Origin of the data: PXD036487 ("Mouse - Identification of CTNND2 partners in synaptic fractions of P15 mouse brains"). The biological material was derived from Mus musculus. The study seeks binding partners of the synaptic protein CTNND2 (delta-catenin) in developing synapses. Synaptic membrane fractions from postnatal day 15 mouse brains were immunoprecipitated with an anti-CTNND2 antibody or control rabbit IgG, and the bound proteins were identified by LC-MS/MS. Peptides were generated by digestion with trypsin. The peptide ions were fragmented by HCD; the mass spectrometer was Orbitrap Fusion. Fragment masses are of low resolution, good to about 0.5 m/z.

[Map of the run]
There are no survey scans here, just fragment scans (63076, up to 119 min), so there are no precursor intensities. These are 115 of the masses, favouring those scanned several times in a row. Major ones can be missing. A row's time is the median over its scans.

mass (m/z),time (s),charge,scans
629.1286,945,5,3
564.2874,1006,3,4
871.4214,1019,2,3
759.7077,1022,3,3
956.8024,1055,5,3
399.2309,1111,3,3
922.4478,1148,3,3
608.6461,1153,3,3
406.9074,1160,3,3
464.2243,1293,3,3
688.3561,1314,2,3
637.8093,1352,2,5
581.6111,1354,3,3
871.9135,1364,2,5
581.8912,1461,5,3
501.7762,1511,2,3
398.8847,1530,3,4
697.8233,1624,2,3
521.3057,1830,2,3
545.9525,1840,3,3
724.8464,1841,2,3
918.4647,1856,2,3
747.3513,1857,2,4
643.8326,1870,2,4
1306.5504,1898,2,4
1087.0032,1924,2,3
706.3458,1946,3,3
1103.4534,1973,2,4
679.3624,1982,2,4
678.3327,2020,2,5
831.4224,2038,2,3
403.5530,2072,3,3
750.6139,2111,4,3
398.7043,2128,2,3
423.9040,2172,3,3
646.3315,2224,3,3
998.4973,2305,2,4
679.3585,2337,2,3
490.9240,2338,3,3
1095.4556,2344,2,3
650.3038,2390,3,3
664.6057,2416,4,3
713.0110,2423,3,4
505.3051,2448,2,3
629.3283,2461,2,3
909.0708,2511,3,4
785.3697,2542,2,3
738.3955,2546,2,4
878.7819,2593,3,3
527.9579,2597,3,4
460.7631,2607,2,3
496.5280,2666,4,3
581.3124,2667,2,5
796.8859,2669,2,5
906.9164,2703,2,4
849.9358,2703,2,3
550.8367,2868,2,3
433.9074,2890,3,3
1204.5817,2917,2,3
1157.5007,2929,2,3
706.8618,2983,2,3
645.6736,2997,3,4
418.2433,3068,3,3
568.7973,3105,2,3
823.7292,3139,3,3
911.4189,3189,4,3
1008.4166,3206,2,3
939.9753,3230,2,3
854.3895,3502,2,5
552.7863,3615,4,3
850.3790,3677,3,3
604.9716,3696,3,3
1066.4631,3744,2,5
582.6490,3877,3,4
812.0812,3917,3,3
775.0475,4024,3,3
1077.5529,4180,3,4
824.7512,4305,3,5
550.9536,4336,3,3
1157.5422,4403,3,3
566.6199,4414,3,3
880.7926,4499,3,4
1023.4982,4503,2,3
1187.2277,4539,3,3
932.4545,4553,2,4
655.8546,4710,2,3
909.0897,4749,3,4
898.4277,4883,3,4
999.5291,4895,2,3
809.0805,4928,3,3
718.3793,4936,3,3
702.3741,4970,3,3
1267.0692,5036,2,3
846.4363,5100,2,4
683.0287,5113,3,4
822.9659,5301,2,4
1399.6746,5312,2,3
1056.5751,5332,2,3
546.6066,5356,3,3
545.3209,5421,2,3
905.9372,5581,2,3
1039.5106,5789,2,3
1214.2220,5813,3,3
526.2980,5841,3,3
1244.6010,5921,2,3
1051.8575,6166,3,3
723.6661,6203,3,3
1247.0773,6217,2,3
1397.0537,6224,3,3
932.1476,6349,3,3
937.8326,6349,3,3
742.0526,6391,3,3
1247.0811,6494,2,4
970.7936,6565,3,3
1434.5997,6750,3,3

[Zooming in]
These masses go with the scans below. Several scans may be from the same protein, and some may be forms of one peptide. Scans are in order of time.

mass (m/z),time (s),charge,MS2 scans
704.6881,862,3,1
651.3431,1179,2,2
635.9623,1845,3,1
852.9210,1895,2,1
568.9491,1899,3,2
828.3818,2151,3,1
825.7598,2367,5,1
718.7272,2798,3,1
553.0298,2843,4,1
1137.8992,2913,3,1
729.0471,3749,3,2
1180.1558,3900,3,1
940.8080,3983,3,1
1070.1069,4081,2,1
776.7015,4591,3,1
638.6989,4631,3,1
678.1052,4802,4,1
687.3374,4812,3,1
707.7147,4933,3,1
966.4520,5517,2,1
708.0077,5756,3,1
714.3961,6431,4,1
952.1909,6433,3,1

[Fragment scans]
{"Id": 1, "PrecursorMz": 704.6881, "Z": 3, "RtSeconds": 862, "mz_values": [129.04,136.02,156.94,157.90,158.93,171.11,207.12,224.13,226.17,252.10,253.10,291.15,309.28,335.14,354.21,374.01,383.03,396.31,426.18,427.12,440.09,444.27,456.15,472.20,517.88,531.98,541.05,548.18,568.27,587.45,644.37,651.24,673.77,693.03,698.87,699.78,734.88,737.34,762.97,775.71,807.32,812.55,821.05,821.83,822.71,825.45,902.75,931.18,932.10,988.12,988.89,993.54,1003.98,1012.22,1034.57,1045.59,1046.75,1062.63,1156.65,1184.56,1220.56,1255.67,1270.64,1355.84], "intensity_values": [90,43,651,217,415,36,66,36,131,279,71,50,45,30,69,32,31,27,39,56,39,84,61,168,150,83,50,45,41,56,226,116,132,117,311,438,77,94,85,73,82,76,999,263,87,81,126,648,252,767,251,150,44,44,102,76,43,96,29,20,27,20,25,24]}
Labelled peaks: {"imm(Y)": 136.02, "y_1-H2O": 156.94, "a_2": 224.13, "b_2": 252.10, "b_3-H2O": 291.15, "b_3": 309.28, "y_4": 426.18, "a_4": 444.27, "b_4": 472.20, "y_10^2": 531.98, "y_12^2": 644.37, "b_13-H2O^2": 693.03, "parent-H2O^3": 698.87, "b_7-H2O": 807.32, "y_15^2": 821.05, "b_7": 825.45, "y_16^2": 902.75, "y_17^2": 931.18, "y_18^2": 988.12, "y_10-NH3": 1045.59, "y_10-NH3 iso1": 1046.75, "y_10": 1062.63, "y_12-NH3": 1270.64}
Match: HNGYPQQPQPSPAQRPGPR - 90%

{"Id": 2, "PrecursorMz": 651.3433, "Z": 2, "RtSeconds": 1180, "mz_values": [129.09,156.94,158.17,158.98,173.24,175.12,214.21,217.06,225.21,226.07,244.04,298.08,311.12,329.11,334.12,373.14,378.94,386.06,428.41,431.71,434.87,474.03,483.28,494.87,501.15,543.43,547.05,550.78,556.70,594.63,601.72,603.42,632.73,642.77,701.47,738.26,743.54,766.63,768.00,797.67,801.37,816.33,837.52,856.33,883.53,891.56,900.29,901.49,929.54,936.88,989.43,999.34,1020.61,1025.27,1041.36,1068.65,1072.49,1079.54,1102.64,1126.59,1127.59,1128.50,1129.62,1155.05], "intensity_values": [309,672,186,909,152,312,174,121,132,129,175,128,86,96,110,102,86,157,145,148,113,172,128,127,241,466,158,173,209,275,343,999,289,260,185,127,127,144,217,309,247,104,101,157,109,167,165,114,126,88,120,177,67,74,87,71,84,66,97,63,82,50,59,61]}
Labelled peaks: {"y_1-H2O": 156.94, "y_1": 175.12, "b_2": 217.06, "b_3": 373.14, "y_4-H2O": 483.28, "y_4": 501.15, "y_9^2": 543.43, "y_6": 701.47, "b_7": 801.37, "y_8": 929.54, "b_9": 999.34, "y_9-NH3": 1068.65, "b_10": 1127.59, "b_10 iso1": 1128.50}
Match: SEREVSLPTQR - 99%

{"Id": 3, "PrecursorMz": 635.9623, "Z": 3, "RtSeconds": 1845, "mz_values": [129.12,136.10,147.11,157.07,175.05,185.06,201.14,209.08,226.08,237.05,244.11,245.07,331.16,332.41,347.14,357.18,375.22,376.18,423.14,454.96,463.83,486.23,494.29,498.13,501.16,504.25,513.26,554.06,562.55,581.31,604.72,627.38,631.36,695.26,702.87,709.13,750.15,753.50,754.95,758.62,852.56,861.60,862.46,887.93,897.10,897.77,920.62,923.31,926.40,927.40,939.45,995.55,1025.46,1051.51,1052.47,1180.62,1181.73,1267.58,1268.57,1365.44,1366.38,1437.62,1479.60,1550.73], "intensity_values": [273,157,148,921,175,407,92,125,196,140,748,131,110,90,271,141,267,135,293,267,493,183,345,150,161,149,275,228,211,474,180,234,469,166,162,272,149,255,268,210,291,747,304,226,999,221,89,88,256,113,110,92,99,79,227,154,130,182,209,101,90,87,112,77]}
Labelled peaks: {"y_1-H2O": 129.12, "imm(Y)": 136.10, "y_1": 147.11, "a_2": 157.07, "b_2": 185.06, "y_2-H2O": 226.08, "y_2": 244.11, "y_3": 357.18, "y_4": 486.23, "y_8^2": 498.13, "y_12^2": 702.87, "y_13^2": 753.50, "y_15-H2O^2": 852.56, "y_15^2": 861.60, "y_16-H2O^2": 887.93, "y_16^2": 897.10, "y_9": 1051.51, "y_10": 1180.62, "y_10 iso1": 1181.73, "y_11": 1267.58}
Match: IASETHSEGSEYEELPK - 99%

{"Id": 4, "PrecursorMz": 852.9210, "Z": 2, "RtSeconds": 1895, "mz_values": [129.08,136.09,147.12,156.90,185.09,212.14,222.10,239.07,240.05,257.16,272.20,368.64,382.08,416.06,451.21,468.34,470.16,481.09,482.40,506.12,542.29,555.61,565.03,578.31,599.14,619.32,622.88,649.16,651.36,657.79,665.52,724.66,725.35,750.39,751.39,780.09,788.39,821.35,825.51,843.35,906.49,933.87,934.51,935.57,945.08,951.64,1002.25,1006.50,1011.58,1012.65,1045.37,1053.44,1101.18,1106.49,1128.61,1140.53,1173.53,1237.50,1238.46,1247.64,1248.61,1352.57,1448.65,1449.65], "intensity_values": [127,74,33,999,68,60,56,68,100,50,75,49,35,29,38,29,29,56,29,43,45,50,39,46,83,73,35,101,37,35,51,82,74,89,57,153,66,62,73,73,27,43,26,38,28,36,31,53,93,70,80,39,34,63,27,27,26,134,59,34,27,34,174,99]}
Labelled peaks: {"y_1-H2O": 156.90, "b_2-H2O": 239.07, "b_2-NH3": 240.05, "b_2": 257.16, "y_2": 272.20, "b_4-NH3": 451.21, "b_4": 468.34, "y_5": 599.14, "y_10^2": 619.32, "y_12^2": 724.66, "y_13-H2O^2": 780.09, "y_8": 1011.58, "y_8 iso1": 1012.65, "b_9": 1106.49, "y_9": 1140.53, "y_10": 1237.50, "y_10 iso1": 1238.46, "y_12": 1448.65, "y_12 iso1": 1449.65}
Match: KQPNPEPEWTPEPR - 99%

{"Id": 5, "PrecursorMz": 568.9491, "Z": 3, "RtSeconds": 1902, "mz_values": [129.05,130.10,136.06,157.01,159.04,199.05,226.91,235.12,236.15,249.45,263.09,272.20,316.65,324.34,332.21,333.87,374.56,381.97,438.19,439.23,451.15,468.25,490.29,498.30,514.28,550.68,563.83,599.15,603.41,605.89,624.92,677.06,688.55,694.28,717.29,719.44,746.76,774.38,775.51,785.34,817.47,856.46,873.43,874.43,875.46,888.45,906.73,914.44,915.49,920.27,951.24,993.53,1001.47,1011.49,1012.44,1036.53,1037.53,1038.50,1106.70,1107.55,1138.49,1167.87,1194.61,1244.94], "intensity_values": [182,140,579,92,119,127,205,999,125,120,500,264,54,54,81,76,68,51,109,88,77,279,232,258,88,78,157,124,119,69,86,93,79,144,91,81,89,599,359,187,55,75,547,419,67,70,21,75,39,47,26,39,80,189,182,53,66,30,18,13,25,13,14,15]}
The same neutral mass as scan 4, at another charge and at about the same time. Recurring here: that scan's b_4, y_2 and y_8.
Labelled peaks: {"b_2^2": 129.05, "y_1-H2O": 157.01, "imm(W)": 159.04, "b_4^2": 235.12, "y_2": 272.20, "b_4-NH3": 451.15, "b_4": 468.25, "y_4": 498.30, "b_6": 694.28, "b_12^2": 717.29, "y_6": 785.34, "y_7": 914.44, "y_7 iso1": 915.49, "y_8-H2O": 993.53, "y_8": 1011.49}
Match: KQPNPEPEWTPEPR - 99%

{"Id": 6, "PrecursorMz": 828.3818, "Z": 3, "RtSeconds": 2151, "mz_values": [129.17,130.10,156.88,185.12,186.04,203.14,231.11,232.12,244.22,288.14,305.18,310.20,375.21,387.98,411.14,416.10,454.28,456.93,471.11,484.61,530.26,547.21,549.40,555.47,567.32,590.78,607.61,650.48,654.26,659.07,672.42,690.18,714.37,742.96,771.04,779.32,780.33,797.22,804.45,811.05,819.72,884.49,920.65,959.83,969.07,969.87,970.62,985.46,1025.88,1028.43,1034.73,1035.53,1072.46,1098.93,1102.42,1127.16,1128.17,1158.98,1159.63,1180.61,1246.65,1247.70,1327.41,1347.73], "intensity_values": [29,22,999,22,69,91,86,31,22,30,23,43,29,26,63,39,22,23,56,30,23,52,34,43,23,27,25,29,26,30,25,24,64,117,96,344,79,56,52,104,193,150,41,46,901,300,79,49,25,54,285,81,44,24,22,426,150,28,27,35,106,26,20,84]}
Labelled peaks: {"y_1-H2O": 156.88, "a_2": 203.14, "b_2": 231.11, "b_3": 288.14, "b_5-NH3": 530.26, "b_5": 547.21, "y_11^2": 590.78, "b_7-NH3": 714.37, "y_17^2": 920.65, "y_18^2": 969.07, "y_19^2": 1034.73, "y_21^2": 1127.16, "y_11": 1180.61}
Match: TEGQMPSSSRLELSSSASSQEER - 90%

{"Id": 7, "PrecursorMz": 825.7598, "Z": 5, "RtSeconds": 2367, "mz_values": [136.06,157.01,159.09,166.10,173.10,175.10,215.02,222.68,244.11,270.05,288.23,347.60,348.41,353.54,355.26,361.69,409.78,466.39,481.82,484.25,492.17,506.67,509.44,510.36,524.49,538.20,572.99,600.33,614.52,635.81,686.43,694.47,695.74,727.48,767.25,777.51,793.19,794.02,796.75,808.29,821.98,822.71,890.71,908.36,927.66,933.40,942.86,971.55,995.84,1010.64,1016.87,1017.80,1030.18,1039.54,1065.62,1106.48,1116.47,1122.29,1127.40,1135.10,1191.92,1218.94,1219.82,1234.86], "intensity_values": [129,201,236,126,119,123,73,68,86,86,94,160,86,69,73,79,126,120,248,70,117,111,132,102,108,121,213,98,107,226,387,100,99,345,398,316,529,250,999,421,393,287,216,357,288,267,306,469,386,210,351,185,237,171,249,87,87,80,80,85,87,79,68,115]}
Labelled peaks: {"imm(Y)": 136.06, "imm(W)": 159.09, "y_2^2": 166.10, "y_1": 175.10, "b_10^2": 481.82, "b_11^2": 538.20, "y_10^2": 600.33, "y_11^2": 635.81, "y_12^2": 686.43, "y_5": 694.47, "b_14^2": 727.48, "parent-H2O^5": 821.98, "y_15^2": 908.36, "y_26^3": 1016.87, "y_17^2": 1030.18, "y_18^2": 1065.62, "y_20^2": 1191.92, "b_23^2": 1218.94, "y_21^2": 1234.86}
Match: SGPGGHRSPELSYQNSSDHANEEWETASESSDFSERR isolated at M+2 - 95%

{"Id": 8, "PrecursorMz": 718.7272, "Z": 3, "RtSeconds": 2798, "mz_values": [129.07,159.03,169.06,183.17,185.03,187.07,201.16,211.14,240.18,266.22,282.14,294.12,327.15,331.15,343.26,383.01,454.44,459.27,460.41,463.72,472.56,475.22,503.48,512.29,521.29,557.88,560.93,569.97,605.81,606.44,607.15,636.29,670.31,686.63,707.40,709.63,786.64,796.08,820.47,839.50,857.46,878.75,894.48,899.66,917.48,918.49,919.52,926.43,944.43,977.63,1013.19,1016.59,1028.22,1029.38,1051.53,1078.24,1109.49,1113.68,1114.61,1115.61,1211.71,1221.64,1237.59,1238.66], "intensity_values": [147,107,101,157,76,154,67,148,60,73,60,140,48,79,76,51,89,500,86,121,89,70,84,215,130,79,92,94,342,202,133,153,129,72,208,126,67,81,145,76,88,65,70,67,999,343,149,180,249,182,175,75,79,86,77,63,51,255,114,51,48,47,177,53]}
Labelled peaks: {"y_1-H2O": 129.07, "a_2": 159.03, "b_2-H2O": 169.06, "b_2": 187.07, "b_3-H2O": 240.18, "a_4": 331.15, "y_3-H2O": 343.26, "y_9^2": 459.27, "b_11-H2O^2": 512.29, "b_11^2": 521.29, "b_12-H2O^2 or y_17^3": 560.93, "b_12^2": 569.97, "y_12^2": 605.81, "y_6": 636.29, "y_7": 707.40, "y_8": 820.47, "b_9": 857.46, "y_9": 917.48, "y_9 iso1": 918.49, "b_10-H2O": 926.43, "b_10": 944.43, "y_10": 1016.59, "y_21^2": 1028.22, "y_11": 1113.68, "y_11 iso1": 1114.61, "b_13": 1237.59, "b_13 iso1": 1238.66}
Match: VSATDKPASSPPVPLASTSTLK - 90%

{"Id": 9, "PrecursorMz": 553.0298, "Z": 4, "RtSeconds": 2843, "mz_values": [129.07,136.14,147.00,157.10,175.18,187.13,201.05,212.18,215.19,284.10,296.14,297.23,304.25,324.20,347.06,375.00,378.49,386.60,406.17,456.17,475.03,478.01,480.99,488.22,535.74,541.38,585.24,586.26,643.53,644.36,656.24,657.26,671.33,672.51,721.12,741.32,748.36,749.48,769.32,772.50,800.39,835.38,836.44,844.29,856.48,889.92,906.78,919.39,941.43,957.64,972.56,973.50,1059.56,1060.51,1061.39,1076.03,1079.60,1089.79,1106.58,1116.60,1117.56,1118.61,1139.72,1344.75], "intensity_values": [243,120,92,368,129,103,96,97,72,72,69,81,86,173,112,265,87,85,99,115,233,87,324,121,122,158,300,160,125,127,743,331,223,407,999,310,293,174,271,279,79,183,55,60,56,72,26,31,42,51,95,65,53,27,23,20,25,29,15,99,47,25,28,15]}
Labelled peaks: {"a_1": 129.07, "imm(Y)": 136.14, "y_1-H2O": 157.10, "y_1": 175.18, "y_2": 304.25, "b_3-NH3": 324.20, "b_4": 456.17, "y_14^3": 480.99, "y_4": 488.22, "b_5": 585.24, "b_6": 656.24, "b_6 iso1": 657.26, "y_13^2": 672.51, "y_14^2": 721.12, "a_7": 741.32, "y_6": 748.36, "y_6 iso1": 749.48, "b_7": 769.32, "y_7": 835.38, "y_7 iso1": 836.44, "y_8": 972.56, "y_8 iso1": 973.50, "y_9": 1059.56, "y_9 iso1": 1060.51, "y_10": 1116.60, "y_10 iso1": 1117.56}
Match: RSPDEALPGGLGSHSPYALER - 99%

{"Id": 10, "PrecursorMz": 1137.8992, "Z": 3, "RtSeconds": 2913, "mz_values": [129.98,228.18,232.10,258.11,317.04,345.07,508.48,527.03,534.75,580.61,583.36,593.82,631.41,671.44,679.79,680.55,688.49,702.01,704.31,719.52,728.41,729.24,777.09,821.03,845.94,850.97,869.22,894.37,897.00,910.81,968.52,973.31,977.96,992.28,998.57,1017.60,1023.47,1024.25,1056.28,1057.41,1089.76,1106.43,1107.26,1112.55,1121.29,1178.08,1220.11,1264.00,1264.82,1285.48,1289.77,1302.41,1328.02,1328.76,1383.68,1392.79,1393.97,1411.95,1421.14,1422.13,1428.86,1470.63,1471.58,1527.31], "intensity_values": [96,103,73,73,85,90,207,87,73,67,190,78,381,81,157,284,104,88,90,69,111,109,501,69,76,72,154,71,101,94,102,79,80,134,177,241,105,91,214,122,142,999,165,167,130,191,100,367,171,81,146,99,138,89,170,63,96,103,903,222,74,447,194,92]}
Labelled peaks: {"b_3": 232.10, "b_4": 345.07, "y_9^2": 534.75, "y_11^2": 631.41, "y_12^2": 679.79, "y_6-NH3 or y_13^2": 728.41, "y_14^2": 777.09, "y_16^2": 869.22, "b_10": 973.31, "y_19^2": 998.57, "y_29^3": 1023.47, "y_20^2": 1056.28, "y_23^2": 1220.11, "y_24^2": 1264.00, "b_26^2": 1285.48, "y_25^2": 1328.02, "y_27^2": 1421.14, "y_28^2": 1470.63}
Match: SSGIQVGEQSTVQDSATPSPPPPPPQPSTERPR - 90%

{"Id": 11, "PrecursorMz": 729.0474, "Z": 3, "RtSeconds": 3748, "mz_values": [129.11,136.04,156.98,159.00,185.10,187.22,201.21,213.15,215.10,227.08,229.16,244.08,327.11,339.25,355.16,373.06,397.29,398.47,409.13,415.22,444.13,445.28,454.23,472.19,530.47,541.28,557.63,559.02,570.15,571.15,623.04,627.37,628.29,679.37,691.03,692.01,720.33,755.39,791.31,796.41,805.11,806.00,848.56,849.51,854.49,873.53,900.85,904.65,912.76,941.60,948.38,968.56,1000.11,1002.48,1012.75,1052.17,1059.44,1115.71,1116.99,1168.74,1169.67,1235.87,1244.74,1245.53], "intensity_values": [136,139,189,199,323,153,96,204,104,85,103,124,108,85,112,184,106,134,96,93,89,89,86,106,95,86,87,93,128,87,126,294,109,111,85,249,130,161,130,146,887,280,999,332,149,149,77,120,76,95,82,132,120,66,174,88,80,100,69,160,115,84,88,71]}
Labelled peaks: {"a_2": 159.00, "b_4-H2O": 373.06, "b_5-H2O": 472.19, "y_10^2": 541.28, "y_5": 570.15, "y_6": 627.37, "y_6 iso1": 628.29, "y_13^2": 692.01, "y_7": 755.39, "y_15^2": 805.11, "y_16^2": 848.56, "y_8": 854.49, "y_18^2": 948.38, "y_9": 968.56, "y_19^2": 1000.11, "y_11": 1168.74, "y_11 iso1": 1169.67}
Match: EGCTVSPETISLNVKGPGLQR - 99%

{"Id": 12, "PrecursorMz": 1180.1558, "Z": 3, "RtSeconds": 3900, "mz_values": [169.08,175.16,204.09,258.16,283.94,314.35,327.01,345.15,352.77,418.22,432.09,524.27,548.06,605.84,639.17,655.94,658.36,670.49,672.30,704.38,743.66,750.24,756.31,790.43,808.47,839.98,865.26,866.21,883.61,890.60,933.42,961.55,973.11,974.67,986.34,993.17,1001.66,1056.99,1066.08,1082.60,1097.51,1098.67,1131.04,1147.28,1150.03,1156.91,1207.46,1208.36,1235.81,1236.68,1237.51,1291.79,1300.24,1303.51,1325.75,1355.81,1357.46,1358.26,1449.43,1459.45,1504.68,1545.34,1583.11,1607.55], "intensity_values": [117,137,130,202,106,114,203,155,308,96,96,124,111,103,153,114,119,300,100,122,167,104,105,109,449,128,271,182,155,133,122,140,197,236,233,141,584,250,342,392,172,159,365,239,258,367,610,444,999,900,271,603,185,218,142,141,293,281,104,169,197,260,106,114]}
Labelled peaks: {"y_1 or b_2": 175.16, "b_3-H2O": 258.16, "b_4-H2O": 345.15, "y_6^2": 352.77, "y_3": 418.22, "b_5-H2O": 432.09, "y_10^2": 605.84, "y_11^2": 670.49, "y_6": 704.38, "y_13^2": 808.47, "y_16^2": 973.11, "y_17^2 or y_27^3": 1001.66, "y_18-H2O^2": 1056.99, "y_18^2": 1066.08, "a_12": 1097.51, "y_20-H2O^2": 1150.03, "y_21^2": 1207.46, "y_22^2": 1235.81, "y_23^2": 1300.24, "y_24^2": 1357.46, "y_28^2": 1545.34}
Match: SSTSSSSSDNQGPSVEGTDLEFEDFEDNGDRSR - 99%

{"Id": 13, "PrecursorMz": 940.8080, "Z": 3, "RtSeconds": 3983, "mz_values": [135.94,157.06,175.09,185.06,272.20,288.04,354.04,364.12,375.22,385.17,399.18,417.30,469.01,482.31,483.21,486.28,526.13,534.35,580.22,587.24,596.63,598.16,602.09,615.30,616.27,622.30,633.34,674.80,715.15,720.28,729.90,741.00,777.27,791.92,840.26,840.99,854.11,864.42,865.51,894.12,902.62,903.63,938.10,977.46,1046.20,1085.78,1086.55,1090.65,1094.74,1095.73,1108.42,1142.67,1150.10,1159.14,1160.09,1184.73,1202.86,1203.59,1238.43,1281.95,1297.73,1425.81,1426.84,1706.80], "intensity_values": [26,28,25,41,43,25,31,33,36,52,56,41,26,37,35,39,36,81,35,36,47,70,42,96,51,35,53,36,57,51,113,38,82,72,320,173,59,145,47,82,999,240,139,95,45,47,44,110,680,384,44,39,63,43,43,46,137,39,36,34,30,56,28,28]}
Labelled peaks: {"y_1-H2O": 157.06, "y_1": 175.09, "y_3": 375.22, "b_5-H2O": 399.18, "b_5": 417.30, "b_6-H2O": 486.28, "b_7-H2O": 615.30, "b_7": 633.34, "y_8-H2O": 864.42, "y_17^2": 902.62, "y_18^2": 938.10, "y_20^2": 1046.20, "y_21-H2O^2": 1085.78, "y_21^2": 1094.74, "y_22^2": 1159.14, "y_23^2": 1202.86, "y_24^2": 1238.43, "y_25^2": 1281.95, "y_12": 1297.73, "y_13": 1425.81, "y_13 iso1": 1426.84}
Match: GSNSASEPSEAPPAIQTVTNHALSVTVR - 99%

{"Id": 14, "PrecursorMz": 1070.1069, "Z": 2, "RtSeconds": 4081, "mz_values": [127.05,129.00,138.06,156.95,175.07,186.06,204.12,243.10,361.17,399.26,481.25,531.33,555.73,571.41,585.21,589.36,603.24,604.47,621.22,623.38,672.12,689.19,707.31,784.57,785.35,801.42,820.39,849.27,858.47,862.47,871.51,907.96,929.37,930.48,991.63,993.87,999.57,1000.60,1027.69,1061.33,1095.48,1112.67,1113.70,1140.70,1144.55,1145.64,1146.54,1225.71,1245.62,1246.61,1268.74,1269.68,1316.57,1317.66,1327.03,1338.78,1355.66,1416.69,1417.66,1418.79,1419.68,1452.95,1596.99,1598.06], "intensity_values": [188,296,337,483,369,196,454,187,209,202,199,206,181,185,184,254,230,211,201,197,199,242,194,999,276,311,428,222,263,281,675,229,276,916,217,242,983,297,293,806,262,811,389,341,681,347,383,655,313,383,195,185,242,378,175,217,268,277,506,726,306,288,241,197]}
Labelled peaks: {"y_1": 175.07, "y_5": 531.33, "y_8": 784.57, "b_8": 801.42, "y_9": 871.51, "y_10": 999.57, "y_10 iso1": 1000.60, "b_10": 1027.69, "parent-H2O^2": 1061.33, "y_11": 1112.67, "y_11 iso1": 1113.70, "b_11": 1140.70, "y_12": 1225.71, "b_12": 1268.74, "b_12 iso1": 1269.68, "y_13": 1338.78, "b_13": 1355.66, "y_14": 1452.95, "y_16": 1596.99, "y_16 iso1": 1598.06}
Match: AKELTGSNLLLQSPGVLTAAR - 99%

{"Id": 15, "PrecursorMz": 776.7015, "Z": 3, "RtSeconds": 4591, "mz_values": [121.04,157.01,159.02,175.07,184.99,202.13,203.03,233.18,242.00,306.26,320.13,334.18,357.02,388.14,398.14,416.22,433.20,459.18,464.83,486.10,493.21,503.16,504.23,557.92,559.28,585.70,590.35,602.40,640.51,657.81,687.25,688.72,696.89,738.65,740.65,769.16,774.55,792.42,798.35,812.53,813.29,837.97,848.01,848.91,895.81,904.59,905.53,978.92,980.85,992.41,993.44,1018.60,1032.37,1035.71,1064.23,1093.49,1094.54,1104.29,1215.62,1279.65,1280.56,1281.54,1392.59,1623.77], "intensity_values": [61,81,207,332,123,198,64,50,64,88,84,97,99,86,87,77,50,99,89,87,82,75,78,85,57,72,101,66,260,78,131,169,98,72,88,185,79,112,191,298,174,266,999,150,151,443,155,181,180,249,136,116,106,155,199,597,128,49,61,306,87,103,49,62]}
Labelled peaks: {"y_1-H2O": 157.01, "imm(W)": 159.02, "y_1": 175.07, "b_2-NH3": 184.99, "b_2": 202.13, "b_3-NH3": 242.00, "b_4-NH3": 357.02, "y_11^3": 464.83, "a_5": 493.21, "b_5-H2O": 503.16, "b_5-NH3": 504.23, "y_4": 590.35, "y_10^2": 640.51, "b_7-H2O or y_5-H2O": 687.25, "y_11^2": 696.89, "y_13^2 or b_15^2": 769.16, "y_6": 792.42, "y_14^2 or b_16^2": 812.53, "y_15^2": 848.01, "y_16^2": 904.59, "y_8": 992.41, "y_8 iso1": 993.44, "y_18^2": 1035.71, "y_19^2": 1064.23, "y_9": 1093.49, "y_9 iso1": 1094.54, "y_10": 1279.65, "y_10 iso1": 1280.56, "y_11": 1392.59}
Match: SNGDFLASSGLWTAESDTWKR - 99%

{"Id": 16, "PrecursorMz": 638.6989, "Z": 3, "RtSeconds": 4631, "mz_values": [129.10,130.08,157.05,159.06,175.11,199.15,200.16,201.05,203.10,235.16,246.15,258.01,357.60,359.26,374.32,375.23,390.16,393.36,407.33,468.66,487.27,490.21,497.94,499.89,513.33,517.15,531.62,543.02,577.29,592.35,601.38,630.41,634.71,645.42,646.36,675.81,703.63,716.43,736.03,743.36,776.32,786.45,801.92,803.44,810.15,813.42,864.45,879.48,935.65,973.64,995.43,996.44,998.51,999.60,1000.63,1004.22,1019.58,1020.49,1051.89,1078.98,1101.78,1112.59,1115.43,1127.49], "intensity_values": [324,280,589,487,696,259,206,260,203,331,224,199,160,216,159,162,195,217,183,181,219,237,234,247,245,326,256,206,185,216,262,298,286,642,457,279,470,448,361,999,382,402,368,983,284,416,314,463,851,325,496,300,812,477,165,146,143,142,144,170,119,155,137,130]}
Labelled peaks: {"y_1-H2O": 129.10, "y_3^2": 159.06, "y_4": 374.32, "y_9-H2O^2": 393.36, "b_7^2": 407.33, "y_5": 487.27, "b_9^2": 499.89, "y_7": 645.42, "y_8": 716.43, "y_9": 803.44, "b_7": 813.42, "y_11": 973.64, "b_9": 998.51, "b_9 iso1": 999.60}
Match: LRDLLMAQGLSASALGGLK - 99%

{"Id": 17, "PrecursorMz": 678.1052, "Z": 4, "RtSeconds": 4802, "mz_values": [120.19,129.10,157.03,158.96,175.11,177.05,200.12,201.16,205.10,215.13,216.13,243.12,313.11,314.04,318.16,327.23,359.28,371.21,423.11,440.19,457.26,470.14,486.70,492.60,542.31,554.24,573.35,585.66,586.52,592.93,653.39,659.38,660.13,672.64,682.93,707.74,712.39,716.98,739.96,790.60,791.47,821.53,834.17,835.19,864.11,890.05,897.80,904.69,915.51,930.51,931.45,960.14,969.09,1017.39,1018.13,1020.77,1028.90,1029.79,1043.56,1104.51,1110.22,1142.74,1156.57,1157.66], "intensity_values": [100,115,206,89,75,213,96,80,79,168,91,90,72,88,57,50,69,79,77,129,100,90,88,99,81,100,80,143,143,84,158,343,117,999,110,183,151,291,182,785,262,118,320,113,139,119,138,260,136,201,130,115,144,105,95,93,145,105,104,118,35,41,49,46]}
Labelled peaks: {"imm(F)": 120.19, "y_1": 175.11, "y_2-H2O": 313.11, "b_6^2": 327.23, "y_11^3 or b_4-NH3": 440.19, "b_4": 457.26, "y_9^2": 542.31, "b_5": 554.24, "b_6": 653.39, "y_11^2": 659.38, "y_12^2": 716.98, "y_13^2": 790.60, "y_14^2": 834.17, "b_8": 915.51, "y_17^2": 1028.90, "b_9": 1043.56}
Match: KTLNPVFDQSFDFSVSLPEVQRR - 99%

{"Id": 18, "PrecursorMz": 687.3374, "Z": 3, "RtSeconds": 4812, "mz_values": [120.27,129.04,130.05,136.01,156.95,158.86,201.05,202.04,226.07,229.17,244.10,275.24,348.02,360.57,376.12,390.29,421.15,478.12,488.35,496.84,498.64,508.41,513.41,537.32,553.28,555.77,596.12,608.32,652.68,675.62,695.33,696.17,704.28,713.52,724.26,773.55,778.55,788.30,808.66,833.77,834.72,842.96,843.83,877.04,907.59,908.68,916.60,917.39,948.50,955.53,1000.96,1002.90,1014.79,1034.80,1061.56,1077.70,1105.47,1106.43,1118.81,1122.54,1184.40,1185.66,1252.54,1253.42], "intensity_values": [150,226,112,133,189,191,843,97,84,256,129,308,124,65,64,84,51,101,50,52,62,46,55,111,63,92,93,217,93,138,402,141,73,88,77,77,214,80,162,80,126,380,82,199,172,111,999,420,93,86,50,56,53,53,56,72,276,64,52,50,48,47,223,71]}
Labelled peaks: {"a_2": 201.05, "b_2": 229.17, "y_2": 275.24, "b_3": 376.12, "y_3": 390.29, "y_8^2": 478.12, "y_4": 537.32, "b_9^2": 553.28, "y_5": 608.32, "y_6": 695.33, "y_6 iso1": 696.17, "y_13^2": 778.55, "y_14^2": 842.96, "y_15-H2O^2": 907.59, "y_15^2": 916.60, "b_16-H2O^2": 948.50, "y_8": 955.53, "b_9": 1105.47, "b_9 iso1": 1106.43, "b_10": 1252.54, "b_10 iso1": 1253.42}
Match: DLFEERGEEFLSAFDKK - 99%

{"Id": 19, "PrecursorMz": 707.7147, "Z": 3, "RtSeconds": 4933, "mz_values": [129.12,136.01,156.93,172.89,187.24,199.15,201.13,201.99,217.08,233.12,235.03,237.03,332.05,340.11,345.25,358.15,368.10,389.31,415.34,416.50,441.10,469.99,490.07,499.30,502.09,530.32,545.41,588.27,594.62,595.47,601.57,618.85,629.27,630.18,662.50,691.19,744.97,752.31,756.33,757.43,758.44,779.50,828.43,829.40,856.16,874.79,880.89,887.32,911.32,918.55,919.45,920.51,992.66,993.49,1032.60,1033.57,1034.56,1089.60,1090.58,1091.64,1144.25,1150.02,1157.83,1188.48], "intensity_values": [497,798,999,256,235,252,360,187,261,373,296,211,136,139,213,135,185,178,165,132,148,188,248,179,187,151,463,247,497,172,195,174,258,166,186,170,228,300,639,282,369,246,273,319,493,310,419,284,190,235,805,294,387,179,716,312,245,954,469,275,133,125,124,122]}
Labelled peaks: {"a_1": 129.12, "imm(Y)": 136.01, "a_3": 389.31, "y_7^2": 415.34, "y_3": 441.10, "b_4": 530.32, "y_9^2": 545.41, "y_4": 588.27, "b_6": 756.33, "b_6 iso1": 757.43, "y_6": 758.44, "y_7": 829.40, "b_7": 919.45, "b_7 iso1": 920.51, "y_8": 992.66, "y_8 iso1": 993.49, "b_8": 1032.60, "b_8 iso1": 1033.57, "y_9": 1089.60, "y_9 iso1": 1090.58}
Match: RFLLPEYLPYAGIFHER - 99%

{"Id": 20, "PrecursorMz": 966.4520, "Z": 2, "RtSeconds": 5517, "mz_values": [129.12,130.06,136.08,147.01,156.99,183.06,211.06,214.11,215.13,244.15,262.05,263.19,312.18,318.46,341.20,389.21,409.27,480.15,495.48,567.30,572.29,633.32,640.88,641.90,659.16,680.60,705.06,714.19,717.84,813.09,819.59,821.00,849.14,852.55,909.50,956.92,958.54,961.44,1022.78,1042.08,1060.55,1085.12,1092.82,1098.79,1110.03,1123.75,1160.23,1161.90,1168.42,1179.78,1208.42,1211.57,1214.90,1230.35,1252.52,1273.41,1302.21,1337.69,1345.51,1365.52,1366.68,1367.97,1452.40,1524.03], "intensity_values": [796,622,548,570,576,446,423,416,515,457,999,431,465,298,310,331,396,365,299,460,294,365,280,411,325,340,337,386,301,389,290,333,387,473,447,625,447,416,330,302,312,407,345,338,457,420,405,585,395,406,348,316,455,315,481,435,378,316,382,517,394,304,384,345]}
Relative to scan 18, the neutral mass is about 128.10 Da lighter. Recurring here: scan 18's b_10. Moved by the same mass: that scan's y_2 to 147.01 (y_1 here), y_3 to 262.05 (y_2 here), y_4 to 409.27 (y_3 here), y_5 to 480.15 (y_4 here), y_6 to 567.30 (y_5 here).
Labelled peaks: {"y_1-H2O": 129.12, "y_1": 147.01, "b_2-H2O": 211.06, "y_2": 262.05, "y_3": 409.27, "y_4": 480.15, "y_5": 567.30, "y_11-H2O^2": 640.88, "a_7": 819.59, "y_14^2": 852.55, "b_10": 1252.52, "b_11": 1365.52, "b_11 iso1": 1366.68}
Match: DLFEERGEEFLSAFDK - 99%

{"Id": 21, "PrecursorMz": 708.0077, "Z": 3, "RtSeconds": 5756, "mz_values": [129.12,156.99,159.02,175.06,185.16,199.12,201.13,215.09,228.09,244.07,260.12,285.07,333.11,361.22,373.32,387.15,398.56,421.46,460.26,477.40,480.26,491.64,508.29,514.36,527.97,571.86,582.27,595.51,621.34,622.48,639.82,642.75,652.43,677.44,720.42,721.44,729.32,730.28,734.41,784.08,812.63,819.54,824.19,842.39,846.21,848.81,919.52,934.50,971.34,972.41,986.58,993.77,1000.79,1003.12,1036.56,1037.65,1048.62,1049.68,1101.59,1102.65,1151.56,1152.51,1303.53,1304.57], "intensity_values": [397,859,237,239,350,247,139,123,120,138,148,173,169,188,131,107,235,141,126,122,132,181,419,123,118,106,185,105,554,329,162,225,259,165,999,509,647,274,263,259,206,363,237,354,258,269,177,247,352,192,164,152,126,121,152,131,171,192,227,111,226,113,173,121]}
Labelled peaks: {"imm(W)": 159.02, "y_1": 175.06, "b_2": 285.07, "y_2": 361.22, "b_8-H2O^2": 477.40, "y_3": 508.29, "b_5-H2O": 582.27, "y_4": 621.34, "b_11^2": 652.43, "y_5": 720.42, "y_5 iso1": 721.44, "b_6": 729.32, "b_6 iso1": 730.28, "y_6": 819.54, "b_7": 842.39, "y_15^2": 919.52, "y_7": 934.50, "b_8": 971.34, "b_8 iso1": 972.41, "y_8": 1048.62, "y_9": 1151.56, "y_9 iso1": 1152.51, "b_11": 1303.53, "b_11 iso1": 1304.57}
Match: HFIDSELECNDVVLFWR - 99%

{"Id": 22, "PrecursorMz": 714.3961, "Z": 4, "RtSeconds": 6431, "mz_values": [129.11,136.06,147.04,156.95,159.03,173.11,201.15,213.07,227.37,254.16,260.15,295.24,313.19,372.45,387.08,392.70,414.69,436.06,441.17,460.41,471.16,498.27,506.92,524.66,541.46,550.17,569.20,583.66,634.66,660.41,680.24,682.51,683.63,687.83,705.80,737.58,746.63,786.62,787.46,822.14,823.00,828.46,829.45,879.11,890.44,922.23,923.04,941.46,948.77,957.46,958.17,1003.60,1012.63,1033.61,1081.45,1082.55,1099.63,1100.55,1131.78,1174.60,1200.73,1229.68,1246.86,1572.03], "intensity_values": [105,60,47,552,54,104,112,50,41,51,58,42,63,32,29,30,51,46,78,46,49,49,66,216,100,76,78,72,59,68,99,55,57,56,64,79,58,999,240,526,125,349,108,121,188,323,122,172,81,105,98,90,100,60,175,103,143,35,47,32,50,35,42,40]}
Labelled peaks: {"y_1-H2O": 129.11, "y_1": 147.04, "b_3^2": 156.95, "y_2": 260.15, "b_3-H2O": 295.24, "b_3": 313.19, "b_8^2": 414.69, "y_4": 460.41, "b_10^2": 506.92, "y_14^3": 524.66, "b_11-H2O^2": 541.46, "y_6": 660.41, "y_12^2": 680.24, "y_14^2": 786.62, "y_15^2": 822.14, "b_8": 828.46, "b_8 iso1": 829.45, "y_8": 890.44, "y_17^2": 922.23, "b_9": 941.46, "y_18-H2O^2": 948.77, "y_18^2": 957.46, "y_9": 1003.60, "b_10": 1012.63, "b_20^2": 1033.61, "b_11-H2O": 1081.45, "b_11-H2O iso1": 1082.55, "b_11": 1099.63, "b_11 iso1": 1100.55, "y_10": 1131.78, "y_11-NH3": 1229.68, "y_11": 1246.86, "y_14": 1572.03}
Match: KALPSSEDLASLAPDLDKITESLSLLK - 99%

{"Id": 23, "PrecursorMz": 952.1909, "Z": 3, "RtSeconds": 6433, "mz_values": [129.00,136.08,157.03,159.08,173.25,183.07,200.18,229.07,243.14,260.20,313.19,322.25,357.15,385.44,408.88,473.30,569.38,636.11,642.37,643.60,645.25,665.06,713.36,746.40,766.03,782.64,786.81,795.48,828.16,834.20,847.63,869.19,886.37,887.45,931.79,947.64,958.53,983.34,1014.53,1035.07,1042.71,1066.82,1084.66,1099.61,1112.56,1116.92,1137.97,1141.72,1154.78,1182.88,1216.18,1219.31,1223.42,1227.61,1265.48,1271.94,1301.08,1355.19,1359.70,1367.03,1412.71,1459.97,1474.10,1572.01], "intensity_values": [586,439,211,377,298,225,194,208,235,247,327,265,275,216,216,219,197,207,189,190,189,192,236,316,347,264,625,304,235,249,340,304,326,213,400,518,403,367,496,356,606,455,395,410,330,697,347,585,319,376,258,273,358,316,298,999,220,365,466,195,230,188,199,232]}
The same neutral mass as scan 22, in a different charge state and at about the same time. Recurring here: that scan's b_3, b_3^2, b_11, y_2 and y_14.
Labelled peaks: {"b_3^2": 157.03, "b_2-NH3": 183.07, "b_2": 200.18, "y_2-NH3": 243.14, "y_2": 260.20, "b_3": 313.19, "b_7^2": 357.15, "b_13^2 or y_6-H2O": 642.37, "b_7": 713.36, "y_14^2 or y_22^3": 786.81, "b_24^3 or b_8": 828.16, "b_19^2": 983.34, "y_19^2": 1014.53, "b_11": 1099.61, "b_22^2": 1141.72, "y_23^2": 1223.42, "y_24^2": 1271.94, "b_26^2": 1355.19, "y_12": 1359.70, "y_14": 1572.01}
Match: KALPSSEDLASLAPDLDKITESLSLLK - 90%

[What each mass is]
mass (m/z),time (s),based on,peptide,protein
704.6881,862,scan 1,HNGYPQQPQPSPAQRPGPR,Kif1c
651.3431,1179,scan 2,SEREVSLPTQR,Prrc2b
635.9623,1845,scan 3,IASETHSEGSEYEELPK,Prrc2b
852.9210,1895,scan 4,KQPNPEPEWTPEPR,Prrc2b
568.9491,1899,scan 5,KQPNPEPEWTPEPR,Prrc2b
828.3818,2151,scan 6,TEGQMPSSSRLELSSSASSQEER,Ambra1
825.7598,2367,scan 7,SGPGGHRSPELSYQNSSDHANEEWETASESSDFSERR isolated at M+2,Prrc2b
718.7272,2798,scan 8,VSATDKPASSPPVPLASTSTLK,Evi2a
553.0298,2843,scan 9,RSPDEALPGGLGSHSPYALER,Prrc2b
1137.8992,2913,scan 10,SSGIQVGEQSTVQDSATPSPPPPPPQPSTERPR,Ambra1
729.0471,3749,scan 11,EGCTVSPETISLNVKGPGLQR,Opa1
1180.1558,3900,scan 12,SSTSSSSSDNQGPSVEGTDLEFEDFEDNGDRSR,Ambra1
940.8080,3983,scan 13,GSNSASEPSEAPPAIQTVTNHALSVTVR,Tro
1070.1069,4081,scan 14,AKELTGSNLLLQSPGVLTAAR,Evi2a
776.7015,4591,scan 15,SNGDFLASSGLWTAESDTWKR,Evi2a
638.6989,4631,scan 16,LRDLLMAQGLSASALGGLK,Kif1c
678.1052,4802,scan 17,KTLNPVFDQSFDFSVSLPEVQRR,Esyt2
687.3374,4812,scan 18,DLFEERGEEFLSAFDKK,Prrc2b
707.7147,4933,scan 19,RFLLPEYLPYAGIFHER,Ambra1
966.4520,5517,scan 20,DLFEERGEEFLSAFDK,Prrc2b
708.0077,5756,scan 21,HFIDSELECNDVVLFWR,Opa1
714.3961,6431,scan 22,KALPSSEDLASLAPDLDKITESLSLLK,Opa1
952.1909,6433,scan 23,KALPSSEDLASLAPDLDKITESLSLLK,Opa1

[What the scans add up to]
- Scans 1 and 16: 2 peptides of Kinesin-like protein KIF1C (Kif1c, O35071). These scans cover residues 373-391 and 1056-1074 of its 1100 residues.
- Scans 2, 3, 4, 5, 7, 9, 18 and 20: 7 peptides of Proline-rich coiled-coil 2B (Prrc2b, F8WHT3). These scans cover residues 812-828, 927-940, 1145-1161, 1361-1397, 1479-1499 and 1515-1525 of its 2230 residues.
- Scans 6, 10, 12 and 19: 4 peptides of Activating molecule in BECN1-regulated autophagy protein 1 (Ambra1, A2AH22). These scans cover residues 251-283, 623-645, 756-788 and 809-825 of its 1300 residues.
- Scans 8, 14 and 15: 3 peptides of Protein EVI2A (Evi2a, P20934). These scans cover residues 68-89 and 170-211 of its 223 residues.
- Scans 11, 21, 22 and 23: 3 peptides of Dynamin-like GTPase OPA1, mitochondrial (Opa1, P58281). These scans cover residues 154-180, 373-393 and 866-882 of its 960 residues.